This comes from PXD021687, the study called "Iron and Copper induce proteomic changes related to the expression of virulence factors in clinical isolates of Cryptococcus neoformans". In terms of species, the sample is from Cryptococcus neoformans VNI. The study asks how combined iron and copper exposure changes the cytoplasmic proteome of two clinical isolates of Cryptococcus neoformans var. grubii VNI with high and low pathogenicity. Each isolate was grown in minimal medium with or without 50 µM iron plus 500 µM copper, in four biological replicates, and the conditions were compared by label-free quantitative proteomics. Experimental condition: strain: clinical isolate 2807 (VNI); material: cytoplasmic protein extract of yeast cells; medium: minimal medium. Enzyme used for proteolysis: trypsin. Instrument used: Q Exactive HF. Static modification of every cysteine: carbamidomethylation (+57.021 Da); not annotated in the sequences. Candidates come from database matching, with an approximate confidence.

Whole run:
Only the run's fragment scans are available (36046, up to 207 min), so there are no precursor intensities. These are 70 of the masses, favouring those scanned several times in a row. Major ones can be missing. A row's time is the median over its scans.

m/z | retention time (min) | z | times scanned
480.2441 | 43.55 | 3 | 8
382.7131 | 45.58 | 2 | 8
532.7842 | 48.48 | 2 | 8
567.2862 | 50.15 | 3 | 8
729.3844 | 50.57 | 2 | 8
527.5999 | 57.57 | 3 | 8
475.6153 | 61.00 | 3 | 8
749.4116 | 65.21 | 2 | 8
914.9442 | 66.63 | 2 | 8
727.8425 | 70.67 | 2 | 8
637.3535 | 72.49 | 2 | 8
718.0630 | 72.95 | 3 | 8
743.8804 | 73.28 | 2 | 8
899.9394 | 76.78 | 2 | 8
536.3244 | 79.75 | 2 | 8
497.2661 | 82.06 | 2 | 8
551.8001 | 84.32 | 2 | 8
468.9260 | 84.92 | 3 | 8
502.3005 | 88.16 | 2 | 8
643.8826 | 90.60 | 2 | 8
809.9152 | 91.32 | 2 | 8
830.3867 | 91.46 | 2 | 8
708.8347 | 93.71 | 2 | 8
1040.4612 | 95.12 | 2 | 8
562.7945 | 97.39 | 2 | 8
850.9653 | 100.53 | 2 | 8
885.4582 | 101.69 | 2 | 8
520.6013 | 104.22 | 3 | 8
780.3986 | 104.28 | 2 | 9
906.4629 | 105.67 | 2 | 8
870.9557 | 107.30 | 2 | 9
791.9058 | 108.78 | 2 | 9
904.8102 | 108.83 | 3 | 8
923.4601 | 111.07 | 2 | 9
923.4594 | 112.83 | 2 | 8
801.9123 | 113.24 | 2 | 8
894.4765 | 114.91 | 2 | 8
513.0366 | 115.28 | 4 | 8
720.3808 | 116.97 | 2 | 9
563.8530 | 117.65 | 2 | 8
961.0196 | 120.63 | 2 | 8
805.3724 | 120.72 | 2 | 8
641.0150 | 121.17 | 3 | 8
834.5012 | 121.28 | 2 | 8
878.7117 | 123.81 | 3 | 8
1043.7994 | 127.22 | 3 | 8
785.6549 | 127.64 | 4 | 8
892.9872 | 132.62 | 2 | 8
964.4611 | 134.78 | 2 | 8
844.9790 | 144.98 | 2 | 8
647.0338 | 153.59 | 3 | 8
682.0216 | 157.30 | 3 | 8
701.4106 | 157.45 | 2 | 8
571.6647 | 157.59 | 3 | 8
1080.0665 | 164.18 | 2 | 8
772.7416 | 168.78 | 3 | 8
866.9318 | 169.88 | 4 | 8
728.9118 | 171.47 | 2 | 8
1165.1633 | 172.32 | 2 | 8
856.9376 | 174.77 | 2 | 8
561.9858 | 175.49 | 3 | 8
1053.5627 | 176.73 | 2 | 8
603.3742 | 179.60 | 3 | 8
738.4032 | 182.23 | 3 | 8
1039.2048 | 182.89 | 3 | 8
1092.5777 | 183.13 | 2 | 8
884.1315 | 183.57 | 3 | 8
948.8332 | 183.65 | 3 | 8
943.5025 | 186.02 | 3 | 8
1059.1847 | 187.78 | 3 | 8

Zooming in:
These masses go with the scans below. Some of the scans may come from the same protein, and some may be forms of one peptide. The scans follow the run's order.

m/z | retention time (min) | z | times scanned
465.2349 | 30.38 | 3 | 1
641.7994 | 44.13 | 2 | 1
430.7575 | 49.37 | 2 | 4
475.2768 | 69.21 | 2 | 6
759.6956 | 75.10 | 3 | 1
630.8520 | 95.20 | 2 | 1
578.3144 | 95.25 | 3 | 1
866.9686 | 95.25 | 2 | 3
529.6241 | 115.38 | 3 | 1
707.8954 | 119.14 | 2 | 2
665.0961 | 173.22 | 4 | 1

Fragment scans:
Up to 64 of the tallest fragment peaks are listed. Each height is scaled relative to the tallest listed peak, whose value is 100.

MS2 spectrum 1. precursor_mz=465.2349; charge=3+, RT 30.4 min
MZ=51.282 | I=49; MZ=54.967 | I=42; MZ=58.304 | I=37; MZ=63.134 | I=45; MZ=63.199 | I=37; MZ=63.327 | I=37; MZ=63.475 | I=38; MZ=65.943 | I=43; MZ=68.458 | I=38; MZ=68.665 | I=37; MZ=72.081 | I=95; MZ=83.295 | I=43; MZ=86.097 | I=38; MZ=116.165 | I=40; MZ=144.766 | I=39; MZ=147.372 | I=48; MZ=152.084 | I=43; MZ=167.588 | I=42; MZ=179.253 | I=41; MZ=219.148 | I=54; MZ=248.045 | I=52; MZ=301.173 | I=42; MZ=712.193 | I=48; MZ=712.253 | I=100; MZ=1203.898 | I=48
Top candidate: no reliable match

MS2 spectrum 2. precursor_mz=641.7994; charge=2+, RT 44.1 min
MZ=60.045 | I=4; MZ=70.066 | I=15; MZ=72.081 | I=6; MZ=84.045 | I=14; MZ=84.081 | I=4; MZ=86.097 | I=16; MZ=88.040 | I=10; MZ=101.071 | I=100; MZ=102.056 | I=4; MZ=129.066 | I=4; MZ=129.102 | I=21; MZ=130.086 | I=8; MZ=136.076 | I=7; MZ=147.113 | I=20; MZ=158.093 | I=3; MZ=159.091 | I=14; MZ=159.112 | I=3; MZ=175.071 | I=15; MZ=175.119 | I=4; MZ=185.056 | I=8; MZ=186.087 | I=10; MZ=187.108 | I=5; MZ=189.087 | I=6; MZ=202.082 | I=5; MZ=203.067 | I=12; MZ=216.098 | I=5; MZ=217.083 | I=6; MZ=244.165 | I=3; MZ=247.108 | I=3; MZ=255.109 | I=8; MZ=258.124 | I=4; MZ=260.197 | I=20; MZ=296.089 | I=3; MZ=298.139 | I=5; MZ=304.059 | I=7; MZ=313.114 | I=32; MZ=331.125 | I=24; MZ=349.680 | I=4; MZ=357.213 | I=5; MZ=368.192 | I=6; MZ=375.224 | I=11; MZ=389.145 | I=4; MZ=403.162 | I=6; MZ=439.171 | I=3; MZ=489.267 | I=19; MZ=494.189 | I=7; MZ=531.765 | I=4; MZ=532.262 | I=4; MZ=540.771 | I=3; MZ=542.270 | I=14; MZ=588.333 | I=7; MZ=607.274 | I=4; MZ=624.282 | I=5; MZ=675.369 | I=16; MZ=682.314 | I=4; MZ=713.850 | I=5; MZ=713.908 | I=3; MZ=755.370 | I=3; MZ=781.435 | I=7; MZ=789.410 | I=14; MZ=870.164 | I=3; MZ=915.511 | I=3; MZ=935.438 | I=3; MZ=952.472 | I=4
Top candidate: DSQYNSVNDLK - confident
Protein: Ca3427-like PBP 2 domain-containing protein (CNAG_04749, J9W0B9)
Fragment ions: immonium S at 60.045; immonium V at 72.081; immonium Q-NH3 at 84.045; immonium K-NH3 at 84.081; immonium L/I at 86.097; a(1) at 88.040; immonium Q at 101.071; y(1)-H2O at 129.102; y(1)-NH3 at 130.086; immonium Y at 136.076; y(1) at 147.113; internal SV-CO at 159.112; a(2) at 175.071; b(2)-H2O at 185.056; internal SV at 187.108; internal NS at 202.082; b(2) at 203.067; internal SQ at 216.098; y(2) at 260.197; b(3)-H2O at 313.114; b(3) at 331.125; y(3)-H2O at 357.213; y(3) at 375.224; y(4) at 489.267; b(4) at 494.189; y(9)-H2O^2+ at 531.765; y(9)-NH3^2+ at 532.262; y(9)^2+ at 540.771; y(5) at 588.333; y(6) at 675.369; y(7) at 789.410; y(8) at 952.472

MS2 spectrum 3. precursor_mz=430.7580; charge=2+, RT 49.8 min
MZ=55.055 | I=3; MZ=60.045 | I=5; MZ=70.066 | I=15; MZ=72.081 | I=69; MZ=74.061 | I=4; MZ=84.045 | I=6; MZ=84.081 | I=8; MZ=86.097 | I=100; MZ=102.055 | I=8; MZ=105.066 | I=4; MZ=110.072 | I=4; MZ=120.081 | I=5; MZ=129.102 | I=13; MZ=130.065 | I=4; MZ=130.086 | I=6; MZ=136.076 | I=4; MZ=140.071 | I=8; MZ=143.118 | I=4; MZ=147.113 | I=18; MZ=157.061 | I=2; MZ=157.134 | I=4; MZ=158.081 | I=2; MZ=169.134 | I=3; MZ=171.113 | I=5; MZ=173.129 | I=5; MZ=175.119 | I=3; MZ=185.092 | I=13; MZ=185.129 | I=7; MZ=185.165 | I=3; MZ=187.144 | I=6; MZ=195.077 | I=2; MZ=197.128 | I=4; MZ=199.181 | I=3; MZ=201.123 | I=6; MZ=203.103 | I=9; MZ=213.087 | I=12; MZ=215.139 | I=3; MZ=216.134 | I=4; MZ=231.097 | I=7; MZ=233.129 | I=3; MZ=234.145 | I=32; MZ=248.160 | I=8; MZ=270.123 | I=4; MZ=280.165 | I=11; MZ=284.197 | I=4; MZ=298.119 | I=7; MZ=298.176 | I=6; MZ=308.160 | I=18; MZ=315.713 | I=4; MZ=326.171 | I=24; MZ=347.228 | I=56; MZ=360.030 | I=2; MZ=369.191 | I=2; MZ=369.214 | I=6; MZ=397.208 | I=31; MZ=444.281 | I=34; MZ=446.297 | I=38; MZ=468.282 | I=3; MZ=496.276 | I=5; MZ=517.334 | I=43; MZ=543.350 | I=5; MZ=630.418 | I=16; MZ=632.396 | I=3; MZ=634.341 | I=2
Top candidate: ETLAVLSK - confident
Protein: Ca3427-like PBP 2 domain-containing protein (CNAG_04749, J9W0B9)
Fragment ions: immonium S at 60.045; immonium V at 72.081; immonium T at 74.061; immonium E-H2O at 84.045; immonium K-NH3 at 84.081; immonium L/I at 86.097; a(1) at 102.055; y(1)-H2O at 129.102; y(1)-NH3 at 130.086; internal AV-CO at 143.118; y(1) at 147.113; internal LA-CO at 157.134; internal AV at 171.113; internal LS-CO at 173.129; internal LA at 185.129; internal LS at 201.123; a(2) at 203.103; b(2)-H2O at 213.087; y(4)-NH3^2+ at 215.139; y(2)-H2O at 216.134; b(2) at 231.097; y(2) at 234.145; internal LAV at 284.197; y(6)^2+ at 315.713; b(3)-H2O at 326.171; y(3) at 347.228; b(4)-H2O at 397.208; y(4) at 446.297; b(5)-H2O at 496.276; y(5) at 517.334; y(6) at 630.418

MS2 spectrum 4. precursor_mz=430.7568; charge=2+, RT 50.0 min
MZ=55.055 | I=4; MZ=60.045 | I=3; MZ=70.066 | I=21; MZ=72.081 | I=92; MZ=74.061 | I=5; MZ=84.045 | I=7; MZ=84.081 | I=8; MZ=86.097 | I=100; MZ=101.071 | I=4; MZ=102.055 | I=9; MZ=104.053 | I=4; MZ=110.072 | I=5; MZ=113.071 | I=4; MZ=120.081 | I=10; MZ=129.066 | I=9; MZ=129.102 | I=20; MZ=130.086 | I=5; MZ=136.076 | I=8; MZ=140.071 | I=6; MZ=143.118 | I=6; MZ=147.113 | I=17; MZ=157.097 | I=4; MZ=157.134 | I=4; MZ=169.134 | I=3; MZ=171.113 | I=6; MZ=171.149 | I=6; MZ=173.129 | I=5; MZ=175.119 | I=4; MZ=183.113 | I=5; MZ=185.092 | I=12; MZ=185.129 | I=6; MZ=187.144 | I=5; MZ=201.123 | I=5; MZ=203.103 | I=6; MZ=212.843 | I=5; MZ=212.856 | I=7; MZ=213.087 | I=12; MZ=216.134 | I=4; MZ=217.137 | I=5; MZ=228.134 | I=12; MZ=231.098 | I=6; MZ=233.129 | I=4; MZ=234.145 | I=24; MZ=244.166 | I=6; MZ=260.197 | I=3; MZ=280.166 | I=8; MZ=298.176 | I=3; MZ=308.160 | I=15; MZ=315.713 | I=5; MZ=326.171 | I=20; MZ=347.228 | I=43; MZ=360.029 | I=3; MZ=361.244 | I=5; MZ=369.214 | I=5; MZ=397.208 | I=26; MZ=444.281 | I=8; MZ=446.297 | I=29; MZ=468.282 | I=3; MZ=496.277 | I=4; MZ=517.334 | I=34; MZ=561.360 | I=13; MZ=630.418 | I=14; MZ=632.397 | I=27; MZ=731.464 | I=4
The same precursor as scan 3 and at about the same time. The peaks in common include that scan's b(2), y(1), y(2), y(3), y(4), y(5), y(6) and y(6)^2+.
Top candidate: ETLAVLSK - confident
Protein: Ca3427-like PBP 2 domain-containing protein (CNAG_04749, J9W0B9)
Fragment ions: immonium S at 60.045; immonium V at 72.081; immonium T at 74.061; immonium E-H2O at 84.045; immonium K-NH3 at 84.081; immonium L/I at 86.097; a(1) at 102.055; y(1)-H2O at 129.102; y(1)-NH3 at 130.086; internal AV-CO at 143.118; y(1) at 147.113; internal LA-CO at 157.134; internal AV at 171.113; internal LS-CO at 173.129; internal LS-H2O at 183.113; internal LA at 185.129; internal LS at 201.123; a(2) at 203.103; b(2)-H2O at 213.087; y(2)-H2O at 216.134; b(2) at 231.098; y(2) at 234.145; y(6)^2+ at 315.713; b(3)-H2O at 326.171; y(3) at 347.228; b(4)-H2O at 397.208; y(4) at 446.297; b(5)-H2O at 496.277; y(5) at 517.334; y(6) at 630.418; y(7) at 731.464

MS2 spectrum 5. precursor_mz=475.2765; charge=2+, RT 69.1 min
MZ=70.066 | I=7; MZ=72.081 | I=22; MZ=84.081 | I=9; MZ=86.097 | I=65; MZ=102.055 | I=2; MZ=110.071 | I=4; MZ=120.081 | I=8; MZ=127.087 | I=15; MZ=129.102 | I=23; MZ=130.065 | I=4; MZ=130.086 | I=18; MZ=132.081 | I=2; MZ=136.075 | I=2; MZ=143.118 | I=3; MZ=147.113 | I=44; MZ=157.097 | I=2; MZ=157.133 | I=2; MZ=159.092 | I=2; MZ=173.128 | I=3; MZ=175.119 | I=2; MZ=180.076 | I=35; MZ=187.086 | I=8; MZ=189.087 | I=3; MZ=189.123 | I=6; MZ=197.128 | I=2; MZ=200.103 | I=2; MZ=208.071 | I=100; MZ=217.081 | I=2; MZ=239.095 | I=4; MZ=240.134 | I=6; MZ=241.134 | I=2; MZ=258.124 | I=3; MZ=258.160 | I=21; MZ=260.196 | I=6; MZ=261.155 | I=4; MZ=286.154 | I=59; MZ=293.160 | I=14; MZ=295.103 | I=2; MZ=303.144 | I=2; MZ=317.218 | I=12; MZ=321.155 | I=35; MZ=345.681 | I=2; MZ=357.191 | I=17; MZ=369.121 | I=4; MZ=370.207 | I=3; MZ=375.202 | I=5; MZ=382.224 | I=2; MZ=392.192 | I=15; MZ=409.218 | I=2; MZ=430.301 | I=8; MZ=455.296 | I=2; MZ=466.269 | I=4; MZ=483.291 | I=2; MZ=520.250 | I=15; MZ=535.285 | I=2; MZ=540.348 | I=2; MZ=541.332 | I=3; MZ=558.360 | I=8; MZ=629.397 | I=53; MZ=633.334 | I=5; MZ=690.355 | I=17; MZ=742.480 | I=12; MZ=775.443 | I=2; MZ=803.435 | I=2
Top candidate: unknown

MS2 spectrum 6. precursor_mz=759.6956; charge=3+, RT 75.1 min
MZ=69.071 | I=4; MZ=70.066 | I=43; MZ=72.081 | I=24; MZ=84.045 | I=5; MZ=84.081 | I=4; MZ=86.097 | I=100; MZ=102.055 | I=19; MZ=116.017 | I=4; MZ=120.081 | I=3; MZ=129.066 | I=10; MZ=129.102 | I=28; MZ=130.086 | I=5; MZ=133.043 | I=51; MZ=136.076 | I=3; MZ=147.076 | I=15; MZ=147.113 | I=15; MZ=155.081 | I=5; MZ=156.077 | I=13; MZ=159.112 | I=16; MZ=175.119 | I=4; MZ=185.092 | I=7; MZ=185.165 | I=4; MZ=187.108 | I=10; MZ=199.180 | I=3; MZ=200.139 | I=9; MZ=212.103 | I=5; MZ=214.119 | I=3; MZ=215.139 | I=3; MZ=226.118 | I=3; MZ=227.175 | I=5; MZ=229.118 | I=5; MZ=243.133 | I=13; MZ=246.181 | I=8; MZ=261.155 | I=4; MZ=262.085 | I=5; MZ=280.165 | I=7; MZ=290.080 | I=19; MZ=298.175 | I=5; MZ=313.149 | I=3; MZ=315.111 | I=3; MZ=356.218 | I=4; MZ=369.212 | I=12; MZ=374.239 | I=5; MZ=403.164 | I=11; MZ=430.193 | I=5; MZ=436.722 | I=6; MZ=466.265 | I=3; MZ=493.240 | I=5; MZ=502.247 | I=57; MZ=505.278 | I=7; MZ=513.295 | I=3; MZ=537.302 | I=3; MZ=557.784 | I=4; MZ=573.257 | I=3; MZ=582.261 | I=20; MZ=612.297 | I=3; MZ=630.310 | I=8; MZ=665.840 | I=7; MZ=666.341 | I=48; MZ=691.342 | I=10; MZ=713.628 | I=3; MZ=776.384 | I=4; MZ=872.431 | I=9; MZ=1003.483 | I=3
Top candidate: DKGETVELIECPGGTGEMQVK - confident
Protein: Ca3427-like PBP 2 domain-containing protein (CNAG_04749, J9W0B9)
Fragment ions: immonium P at 70.066; immonium V at 72.081; immonium E-H2O at 84.045; immonium K-NH3 at 84.081; immonium L/I at 86.097; immonium E at 102.055; y(1)-H2O at 129.102; y(1)-NH3 at 130.086; immonium C(cam) at 133.043; y(1) at 147.113; internal PG at 155.081; internal LI-CO at 199.180; internal PGG at 212.103; internal EL-CO at 215.139; b(2)-H2O at 226.118; internal LI at 227.175; internal VE at 229.118; internal EL at 243.133; y(2) at 246.181; internal EC-CO at 262.085; internal EC at 290.080; internal PGGT at 313.149; internal CPG at 315.111; internal ELI at 356.218; y(3) at 374.239; internal IEC at 403.164; b(4) at 430.193; b(8)^2+ at 436.722; y(10)-H2O^2+ at 493.240; y(10)^2+ at 502.247; y(4) at 505.278; b(10)^2+ at 557.784; y(11)-H2O^2+ at 573.257; y(11)^2+ at 582.261; b(6)-H2O at 612.297; b(6) at 630.310; y(6) at 691.342; b(8) at 872.431; y(10) at 1003.483

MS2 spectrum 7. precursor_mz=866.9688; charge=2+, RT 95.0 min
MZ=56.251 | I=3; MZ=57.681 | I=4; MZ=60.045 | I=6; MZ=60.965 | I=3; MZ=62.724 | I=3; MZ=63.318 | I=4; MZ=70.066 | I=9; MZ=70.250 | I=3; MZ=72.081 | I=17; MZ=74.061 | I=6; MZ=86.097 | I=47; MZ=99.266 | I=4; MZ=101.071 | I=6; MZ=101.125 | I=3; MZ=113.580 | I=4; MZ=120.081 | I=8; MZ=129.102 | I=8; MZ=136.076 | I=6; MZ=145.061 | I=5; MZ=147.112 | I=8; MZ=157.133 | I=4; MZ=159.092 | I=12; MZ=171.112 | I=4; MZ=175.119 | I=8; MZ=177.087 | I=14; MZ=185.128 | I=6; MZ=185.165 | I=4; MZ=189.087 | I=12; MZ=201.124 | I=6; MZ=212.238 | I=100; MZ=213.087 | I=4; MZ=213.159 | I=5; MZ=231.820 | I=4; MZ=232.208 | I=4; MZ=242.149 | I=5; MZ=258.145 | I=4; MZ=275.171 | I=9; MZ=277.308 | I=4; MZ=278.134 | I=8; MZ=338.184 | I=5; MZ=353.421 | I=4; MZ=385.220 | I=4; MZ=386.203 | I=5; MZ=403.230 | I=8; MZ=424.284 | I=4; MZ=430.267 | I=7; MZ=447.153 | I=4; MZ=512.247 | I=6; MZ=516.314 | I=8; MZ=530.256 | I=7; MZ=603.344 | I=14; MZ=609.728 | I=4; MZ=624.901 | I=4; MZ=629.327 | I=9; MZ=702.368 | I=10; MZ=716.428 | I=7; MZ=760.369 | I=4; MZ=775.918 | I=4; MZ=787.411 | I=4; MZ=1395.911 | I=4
Top candidate: LGSGSQVMASVLSLQQK - confident
Protein: Ca3427-like PBP 2 domain-containing protein (CNAG_04749, J9W0B9)
Fragment ions: immonium S at 60.045; immonium V at 72.081; immonium L/I at 86.097; immonium Q at 101.071; y(1)-H2O at 129.102; y(1) at 147.112; b(2) at 171.112; b(3) at 258.145; y(2) at 275.171; y(3)-H2O at 385.220; y(3)-NH3 at 386.203; y(3) at 403.230; b(6)-H2O at 512.247; y(4) at 516.314; b(6) at 530.256; y(5) at 603.344; b(7) at 629.327; y(6) at 716.428; b(8) at 760.369

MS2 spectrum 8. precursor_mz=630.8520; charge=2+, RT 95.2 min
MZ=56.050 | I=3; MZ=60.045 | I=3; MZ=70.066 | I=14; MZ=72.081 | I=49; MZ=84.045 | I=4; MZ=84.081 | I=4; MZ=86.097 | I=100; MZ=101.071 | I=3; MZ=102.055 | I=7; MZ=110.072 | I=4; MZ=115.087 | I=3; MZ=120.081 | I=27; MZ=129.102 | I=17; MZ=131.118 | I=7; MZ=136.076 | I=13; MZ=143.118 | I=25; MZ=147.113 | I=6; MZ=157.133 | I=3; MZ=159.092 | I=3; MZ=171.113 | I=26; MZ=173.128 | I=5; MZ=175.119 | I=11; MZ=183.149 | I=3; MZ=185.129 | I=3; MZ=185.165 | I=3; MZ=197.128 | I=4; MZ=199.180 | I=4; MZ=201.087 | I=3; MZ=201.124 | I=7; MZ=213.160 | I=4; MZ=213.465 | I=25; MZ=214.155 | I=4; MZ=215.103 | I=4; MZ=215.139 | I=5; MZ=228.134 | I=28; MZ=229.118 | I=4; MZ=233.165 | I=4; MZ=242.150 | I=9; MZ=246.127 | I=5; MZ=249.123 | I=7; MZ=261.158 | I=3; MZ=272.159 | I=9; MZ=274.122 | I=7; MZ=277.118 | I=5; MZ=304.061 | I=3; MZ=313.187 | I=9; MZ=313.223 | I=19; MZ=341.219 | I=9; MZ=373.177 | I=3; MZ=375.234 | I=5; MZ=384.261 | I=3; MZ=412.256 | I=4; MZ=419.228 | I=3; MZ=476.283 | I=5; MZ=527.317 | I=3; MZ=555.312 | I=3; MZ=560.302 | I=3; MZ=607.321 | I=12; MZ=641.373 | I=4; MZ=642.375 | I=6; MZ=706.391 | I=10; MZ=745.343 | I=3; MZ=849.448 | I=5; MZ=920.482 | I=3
Top candidate: ALGVARGASM[+15.9949]RR - confident
Protein: RING-type domain-containing protein (CNAG_00807, J9VFT9)
Fragment ions: immonium S at 60.045; immonium V at 72.081; immonium L/I at 86.097; a(2) at 157.133; y(1) at 175.119; b(2) at 185.129; a(3) at 214.155; internal GVA at 228.134; b(3) at 242.150; a(4) at 313.223; b(4) at 341.219; a(5) at 384.261; b(5) at 412.256; y(7) at 849.448; y(8) at 920.482

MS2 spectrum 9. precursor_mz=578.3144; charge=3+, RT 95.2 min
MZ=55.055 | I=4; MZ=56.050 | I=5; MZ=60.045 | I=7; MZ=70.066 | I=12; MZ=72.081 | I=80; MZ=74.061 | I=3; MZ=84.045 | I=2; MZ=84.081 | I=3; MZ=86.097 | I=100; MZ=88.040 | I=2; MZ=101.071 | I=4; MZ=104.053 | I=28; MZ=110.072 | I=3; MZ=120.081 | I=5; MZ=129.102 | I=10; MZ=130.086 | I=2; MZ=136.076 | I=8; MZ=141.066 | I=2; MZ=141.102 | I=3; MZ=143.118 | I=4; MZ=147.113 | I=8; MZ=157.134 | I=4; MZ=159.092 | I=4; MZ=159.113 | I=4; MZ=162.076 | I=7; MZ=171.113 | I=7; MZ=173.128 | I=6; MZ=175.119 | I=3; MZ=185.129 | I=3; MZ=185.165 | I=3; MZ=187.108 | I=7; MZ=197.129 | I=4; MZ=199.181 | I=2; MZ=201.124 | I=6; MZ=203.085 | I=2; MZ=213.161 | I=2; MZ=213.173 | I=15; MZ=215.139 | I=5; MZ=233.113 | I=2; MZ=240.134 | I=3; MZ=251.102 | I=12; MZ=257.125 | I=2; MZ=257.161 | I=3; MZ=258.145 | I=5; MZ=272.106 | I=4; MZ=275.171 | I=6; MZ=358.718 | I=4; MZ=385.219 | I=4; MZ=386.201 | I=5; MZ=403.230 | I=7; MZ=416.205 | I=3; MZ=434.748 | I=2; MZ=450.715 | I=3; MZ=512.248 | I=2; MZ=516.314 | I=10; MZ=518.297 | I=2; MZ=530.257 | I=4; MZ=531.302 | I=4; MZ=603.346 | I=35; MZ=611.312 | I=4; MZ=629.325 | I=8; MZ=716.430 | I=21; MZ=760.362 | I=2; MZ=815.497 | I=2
The same neutral mass as scan 7, in a different charge state and at about the same time. Recurring here: scan 7's b(7), b(8), y(1), y(2), y(3), y(4), y(5) and y(6).
Top candidate: LGSGSQVMASVLSLQQK - confident
Protein: Ca3427-like PBP 2 domain-containing protein (CNAG_04749, J9W0B9)
Fragment ions: immonium S at 60.045; immonium V at 72.081; y(1)^2+ at 74.061; immonium Q-NH3 at 84.045; immonium K-NH3 at 84.081; immonium L/I at 86.097; immonium Q at 101.071; immonium M at 104.053; y(1)-H2O at 129.102; y(1)-NH3 at 130.086; a(2) at 143.118; y(1) at 147.113; internal SV-CO at 159.113; b(2) at 171.113; internal LS-CO at 173.128; internal VL-CO at 185.165; internal SV at 187.108; internal LS at 201.124; internal MA at 203.085; internal VL at 213.161; b(3)-H2O at 240.134; internal QQ at 257.125; y(2)-H2O at 257.161; b(3) at 258.145; y(2) at 275.171; y(6)^2+ at 358.718; y(3)-H2O at 385.219; y(3)-NH3 at 386.201; y(3) at 403.230; b(6)-H2O at 512.248; y(4) at 516.314; b(6) at 530.257; y(5) at 603.346; b(7)-H2O at 611.312; b(7) at 629.325; y(6) at 716.430; b(8) at 760.362; y(7) at 815.497

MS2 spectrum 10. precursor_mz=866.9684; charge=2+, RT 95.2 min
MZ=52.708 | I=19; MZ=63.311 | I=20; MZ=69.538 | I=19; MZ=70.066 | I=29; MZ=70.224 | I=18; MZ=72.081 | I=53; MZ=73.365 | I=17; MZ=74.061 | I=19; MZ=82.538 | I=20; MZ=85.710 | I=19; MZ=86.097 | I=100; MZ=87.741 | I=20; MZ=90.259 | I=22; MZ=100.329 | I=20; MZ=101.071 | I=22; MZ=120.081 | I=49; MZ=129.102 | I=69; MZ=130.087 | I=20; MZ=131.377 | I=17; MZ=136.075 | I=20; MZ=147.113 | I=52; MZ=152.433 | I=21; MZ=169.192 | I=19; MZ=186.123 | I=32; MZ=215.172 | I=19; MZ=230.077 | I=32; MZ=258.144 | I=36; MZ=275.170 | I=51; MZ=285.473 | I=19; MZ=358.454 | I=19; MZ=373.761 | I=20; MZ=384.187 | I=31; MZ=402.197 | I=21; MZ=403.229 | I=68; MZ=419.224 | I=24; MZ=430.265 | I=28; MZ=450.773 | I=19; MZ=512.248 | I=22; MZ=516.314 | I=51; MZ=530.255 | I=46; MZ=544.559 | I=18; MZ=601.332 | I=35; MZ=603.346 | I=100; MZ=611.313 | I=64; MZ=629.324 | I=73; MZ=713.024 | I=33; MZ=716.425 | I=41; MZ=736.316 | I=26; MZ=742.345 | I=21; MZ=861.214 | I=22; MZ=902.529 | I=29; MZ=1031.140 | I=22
Same precursor as scan 7 and at about the same time. Recurring here: scan 7's b(6), b(7), y(1), y(2), y(3), y(4), y(5) and y(6).
Top candidate: LGSGSQVMASVLSLQQK - confident
Protein: Ca3427-like PBP 2 domain-containing protein (CNAG_04749, J9W0B9)
Fragment ions: immonium V at 72.081; immonium L/I at 86.097; immonium Q at 101.071; y(1)-H2O at 129.102; y(1)-NH3 at 130.087; y(1) at 147.113; b(3) at 258.144; y(2) at 275.170; b(5)-H2O at 384.187; b(5) at 402.197; y(3) at 403.229; b(6)-H2O at 512.248; y(4) at 516.314; b(6) at 530.255; a(7) at 601.332; y(5) at 603.346; b(7)-H2O at 611.313; b(7) at 629.324; y(6) at 716.425; y(8) at 902.529

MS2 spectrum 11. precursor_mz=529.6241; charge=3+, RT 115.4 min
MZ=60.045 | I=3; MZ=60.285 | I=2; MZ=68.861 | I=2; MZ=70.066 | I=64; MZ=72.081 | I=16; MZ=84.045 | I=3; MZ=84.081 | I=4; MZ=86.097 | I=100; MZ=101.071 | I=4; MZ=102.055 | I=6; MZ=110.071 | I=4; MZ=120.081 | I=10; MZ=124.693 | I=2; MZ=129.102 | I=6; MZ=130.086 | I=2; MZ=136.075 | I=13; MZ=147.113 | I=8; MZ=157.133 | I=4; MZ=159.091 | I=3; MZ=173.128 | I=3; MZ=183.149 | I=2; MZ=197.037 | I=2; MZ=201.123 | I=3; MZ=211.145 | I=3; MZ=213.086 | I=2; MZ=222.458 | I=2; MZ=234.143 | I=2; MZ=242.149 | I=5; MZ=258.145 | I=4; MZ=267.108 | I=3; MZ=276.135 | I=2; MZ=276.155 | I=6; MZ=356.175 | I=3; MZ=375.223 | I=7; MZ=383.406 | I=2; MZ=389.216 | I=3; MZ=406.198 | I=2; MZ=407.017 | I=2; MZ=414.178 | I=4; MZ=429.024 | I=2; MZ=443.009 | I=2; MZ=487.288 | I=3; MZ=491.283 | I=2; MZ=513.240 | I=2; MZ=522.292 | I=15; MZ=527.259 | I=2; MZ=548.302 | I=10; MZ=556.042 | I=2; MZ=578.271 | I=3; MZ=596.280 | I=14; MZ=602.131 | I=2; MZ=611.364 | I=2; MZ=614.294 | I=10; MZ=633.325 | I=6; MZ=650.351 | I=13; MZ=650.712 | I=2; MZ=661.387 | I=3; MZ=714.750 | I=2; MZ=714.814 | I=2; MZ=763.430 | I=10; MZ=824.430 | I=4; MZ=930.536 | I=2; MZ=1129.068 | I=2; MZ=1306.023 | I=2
Top candidate: EHFLSPLLQFVEK - confident
Protein: Ca3427-like PBP 2 domain-containing protein (CNAG_04749, J9W0B9)
Fragment ions: immonium S at 60.045; immonium P at 70.066; immonium V at 72.081; immonium E-H2O at 84.045; immonium K-NH3 at 84.081; immonium L/I at 86.097; immonium Q at 101.071; a(1) at 102.055; immonium H at 110.071; immonium F at 120.081; y(1)-H2O at 129.102; y(1)-NH3 at 130.086; y(1) at 147.113; internal LS-CO at 173.128; internal PL-CO at 183.149; internal LS at 201.123; internal PL at 211.145; internal LQ at 242.149; y(2)-H2O at 258.145; b(2) at 267.108; internal QF at 276.135; y(2) at 276.155; b(6)^2+ at 356.175; y(3) at 375.223; internal LQF at 389.216; b(3) at 414.178; y(8)^2+ at 487.288; y(4) at 522.292; b(4) at 527.259; b(5)-H2O at 596.280; b(5) at 614.294; y(5)-NH3 at 633.325; y(5) at 650.351; y(6) at 763.430; b(7) at 824.430

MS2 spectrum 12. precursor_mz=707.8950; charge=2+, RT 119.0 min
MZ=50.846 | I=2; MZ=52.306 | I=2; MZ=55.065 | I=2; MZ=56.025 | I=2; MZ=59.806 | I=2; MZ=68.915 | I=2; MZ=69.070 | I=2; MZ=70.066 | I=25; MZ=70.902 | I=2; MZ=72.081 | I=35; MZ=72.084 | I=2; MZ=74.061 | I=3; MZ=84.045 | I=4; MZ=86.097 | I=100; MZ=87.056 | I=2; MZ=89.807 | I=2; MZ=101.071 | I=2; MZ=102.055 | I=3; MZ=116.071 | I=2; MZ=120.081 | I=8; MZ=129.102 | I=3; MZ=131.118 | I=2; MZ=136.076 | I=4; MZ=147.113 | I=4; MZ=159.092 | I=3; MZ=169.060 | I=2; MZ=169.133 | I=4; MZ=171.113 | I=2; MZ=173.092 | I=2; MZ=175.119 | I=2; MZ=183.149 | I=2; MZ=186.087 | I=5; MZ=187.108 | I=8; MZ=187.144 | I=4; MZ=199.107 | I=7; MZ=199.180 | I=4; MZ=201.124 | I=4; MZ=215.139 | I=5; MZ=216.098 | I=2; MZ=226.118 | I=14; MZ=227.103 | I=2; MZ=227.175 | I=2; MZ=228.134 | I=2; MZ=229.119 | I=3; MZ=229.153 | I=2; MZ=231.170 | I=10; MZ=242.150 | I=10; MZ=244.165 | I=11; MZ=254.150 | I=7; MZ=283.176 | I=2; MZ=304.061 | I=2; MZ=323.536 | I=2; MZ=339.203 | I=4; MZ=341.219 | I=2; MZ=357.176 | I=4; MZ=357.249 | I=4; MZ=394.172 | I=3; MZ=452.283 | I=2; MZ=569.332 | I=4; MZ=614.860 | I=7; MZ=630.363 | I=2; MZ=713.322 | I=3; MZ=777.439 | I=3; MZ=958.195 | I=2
Top candidate: LQDIVNTEVATIV - fairly confident
Protein: Ca3427-like PBP 2 domain-containing protein (CNAG_04749, J9W0B9)
Fragment ions: immonium V at 72.081; immonium T at 74.061; immonium E-H2O at 84.045; immonium L/I at 86.097; immonium N at 87.056; immonium Q at 101.071; immonium E at 102.055; internal VA at 171.113; internal AT at 173.092; internal TI-CO at 187.144; internal DI-CO at 201.124; internal TI at 215.139; internal NT at 216.098; internal DI at 229.119; y(2) at 231.170; b(2) at 242.150; b(3) at 357.176; b(5) at 569.332

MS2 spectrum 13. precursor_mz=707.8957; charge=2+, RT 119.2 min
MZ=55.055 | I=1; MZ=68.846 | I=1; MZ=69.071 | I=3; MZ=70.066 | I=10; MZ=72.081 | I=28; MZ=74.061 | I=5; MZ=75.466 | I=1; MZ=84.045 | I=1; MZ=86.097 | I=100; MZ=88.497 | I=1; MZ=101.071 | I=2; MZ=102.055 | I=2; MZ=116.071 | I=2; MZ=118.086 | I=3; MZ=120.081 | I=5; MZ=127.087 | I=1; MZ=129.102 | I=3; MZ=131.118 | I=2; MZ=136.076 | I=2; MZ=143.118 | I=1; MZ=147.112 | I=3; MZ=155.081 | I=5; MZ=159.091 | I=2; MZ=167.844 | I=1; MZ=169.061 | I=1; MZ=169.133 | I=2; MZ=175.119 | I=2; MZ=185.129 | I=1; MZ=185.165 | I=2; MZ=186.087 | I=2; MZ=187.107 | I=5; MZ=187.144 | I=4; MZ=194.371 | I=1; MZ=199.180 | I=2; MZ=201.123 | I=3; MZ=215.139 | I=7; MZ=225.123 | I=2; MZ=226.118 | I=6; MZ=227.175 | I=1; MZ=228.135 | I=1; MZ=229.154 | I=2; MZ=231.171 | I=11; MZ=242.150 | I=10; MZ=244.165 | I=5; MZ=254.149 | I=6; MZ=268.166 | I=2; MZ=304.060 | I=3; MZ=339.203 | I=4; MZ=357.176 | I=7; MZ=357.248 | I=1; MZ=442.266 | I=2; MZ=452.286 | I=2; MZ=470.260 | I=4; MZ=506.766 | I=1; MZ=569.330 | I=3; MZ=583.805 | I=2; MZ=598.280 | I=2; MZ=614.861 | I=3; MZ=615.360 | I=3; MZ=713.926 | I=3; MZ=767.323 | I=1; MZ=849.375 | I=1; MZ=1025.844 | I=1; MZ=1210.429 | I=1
The same precursor as scan 12 and at about the same time. Shared peaks include that scan's b(2), b(3), b(5) and y(2).
Top candidate: LQDIVNTEVATIV - confident
Protein: Ca3427-like PBP 2 domain-containing protein (CNAG_04749, J9W0B9)
Fragment ions: immonium V at 72.081; immonium T at 74.061; immonium E-H2O at 84.045; immonium L/I at 86.097; immonium Q at 101.071; immonium E at 102.055; y(1) at 118.086; internal TI-CO at 187.144; internal TI at 215.139; b(2)-NH3 at 225.123; y(2) at 231.171; b(2) at 242.150; b(3) at 357.176; a(4) at 442.266; b(4) at 470.260; b(5) at 569.330

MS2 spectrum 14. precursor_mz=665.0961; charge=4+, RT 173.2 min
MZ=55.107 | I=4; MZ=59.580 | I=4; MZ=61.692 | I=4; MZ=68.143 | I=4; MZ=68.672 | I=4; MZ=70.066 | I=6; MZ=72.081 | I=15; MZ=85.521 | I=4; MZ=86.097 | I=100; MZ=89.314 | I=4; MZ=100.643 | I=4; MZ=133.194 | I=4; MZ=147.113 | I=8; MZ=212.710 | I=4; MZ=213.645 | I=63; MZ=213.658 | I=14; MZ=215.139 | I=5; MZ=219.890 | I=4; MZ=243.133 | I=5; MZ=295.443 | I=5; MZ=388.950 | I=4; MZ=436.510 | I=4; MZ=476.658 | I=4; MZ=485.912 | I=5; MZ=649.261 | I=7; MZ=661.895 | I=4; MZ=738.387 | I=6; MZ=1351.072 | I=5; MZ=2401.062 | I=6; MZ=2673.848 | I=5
Top candidate: not identified

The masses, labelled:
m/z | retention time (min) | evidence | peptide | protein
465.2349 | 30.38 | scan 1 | unassigned | -
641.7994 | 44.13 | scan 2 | DSQYNSVNDLK | Ca3427-like PBP 2 domain-containing protein (J9W0B9)
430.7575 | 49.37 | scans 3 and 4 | ETLAVLSK | Ca3427-like PBP 2 domain-containing protein (J9W0B9)
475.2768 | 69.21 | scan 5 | unassigned | -
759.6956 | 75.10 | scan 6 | DKGETVELIECPGGTGEMQVK | Ca3427-like PBP 2 domain-containing protein (J9W0B9)
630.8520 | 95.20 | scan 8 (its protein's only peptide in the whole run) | ALGVARGASM[+15.9949]RR | RING-type domain-containing protein (J9VFT9) (rests on one peptide)
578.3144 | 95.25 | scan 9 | LGSGSQVMASVLSLQQK | Ca3427-like PBP 2 domain-containing protein (J9W0B9)
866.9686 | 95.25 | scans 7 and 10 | LGSGSQVMASVLSLQQK | Ca3427-like PBP 2 domain-containing protein (J9W0B9)
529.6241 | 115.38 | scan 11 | EHFLSPLLQFVEK | Ca3427-like PBP 2 domain-containing protein (J9W0B9)
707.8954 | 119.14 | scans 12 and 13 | LQDIVNTEVATIV | Ca3427-like PBP 2 domain-containing protein (J9W0B9)
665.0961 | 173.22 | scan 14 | unassigned | -

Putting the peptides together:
- Scans 2, 3, 4, 6, 7, 9, 10, 11, 12 and 13: 6 peptides of Ca3427-like PBP 2 domain-containing protein (CNAG_04749, J9W0B9). These scans cover residues 12-45, 92-102, 111-127, 261-268 and 281-293 of its 293 residues.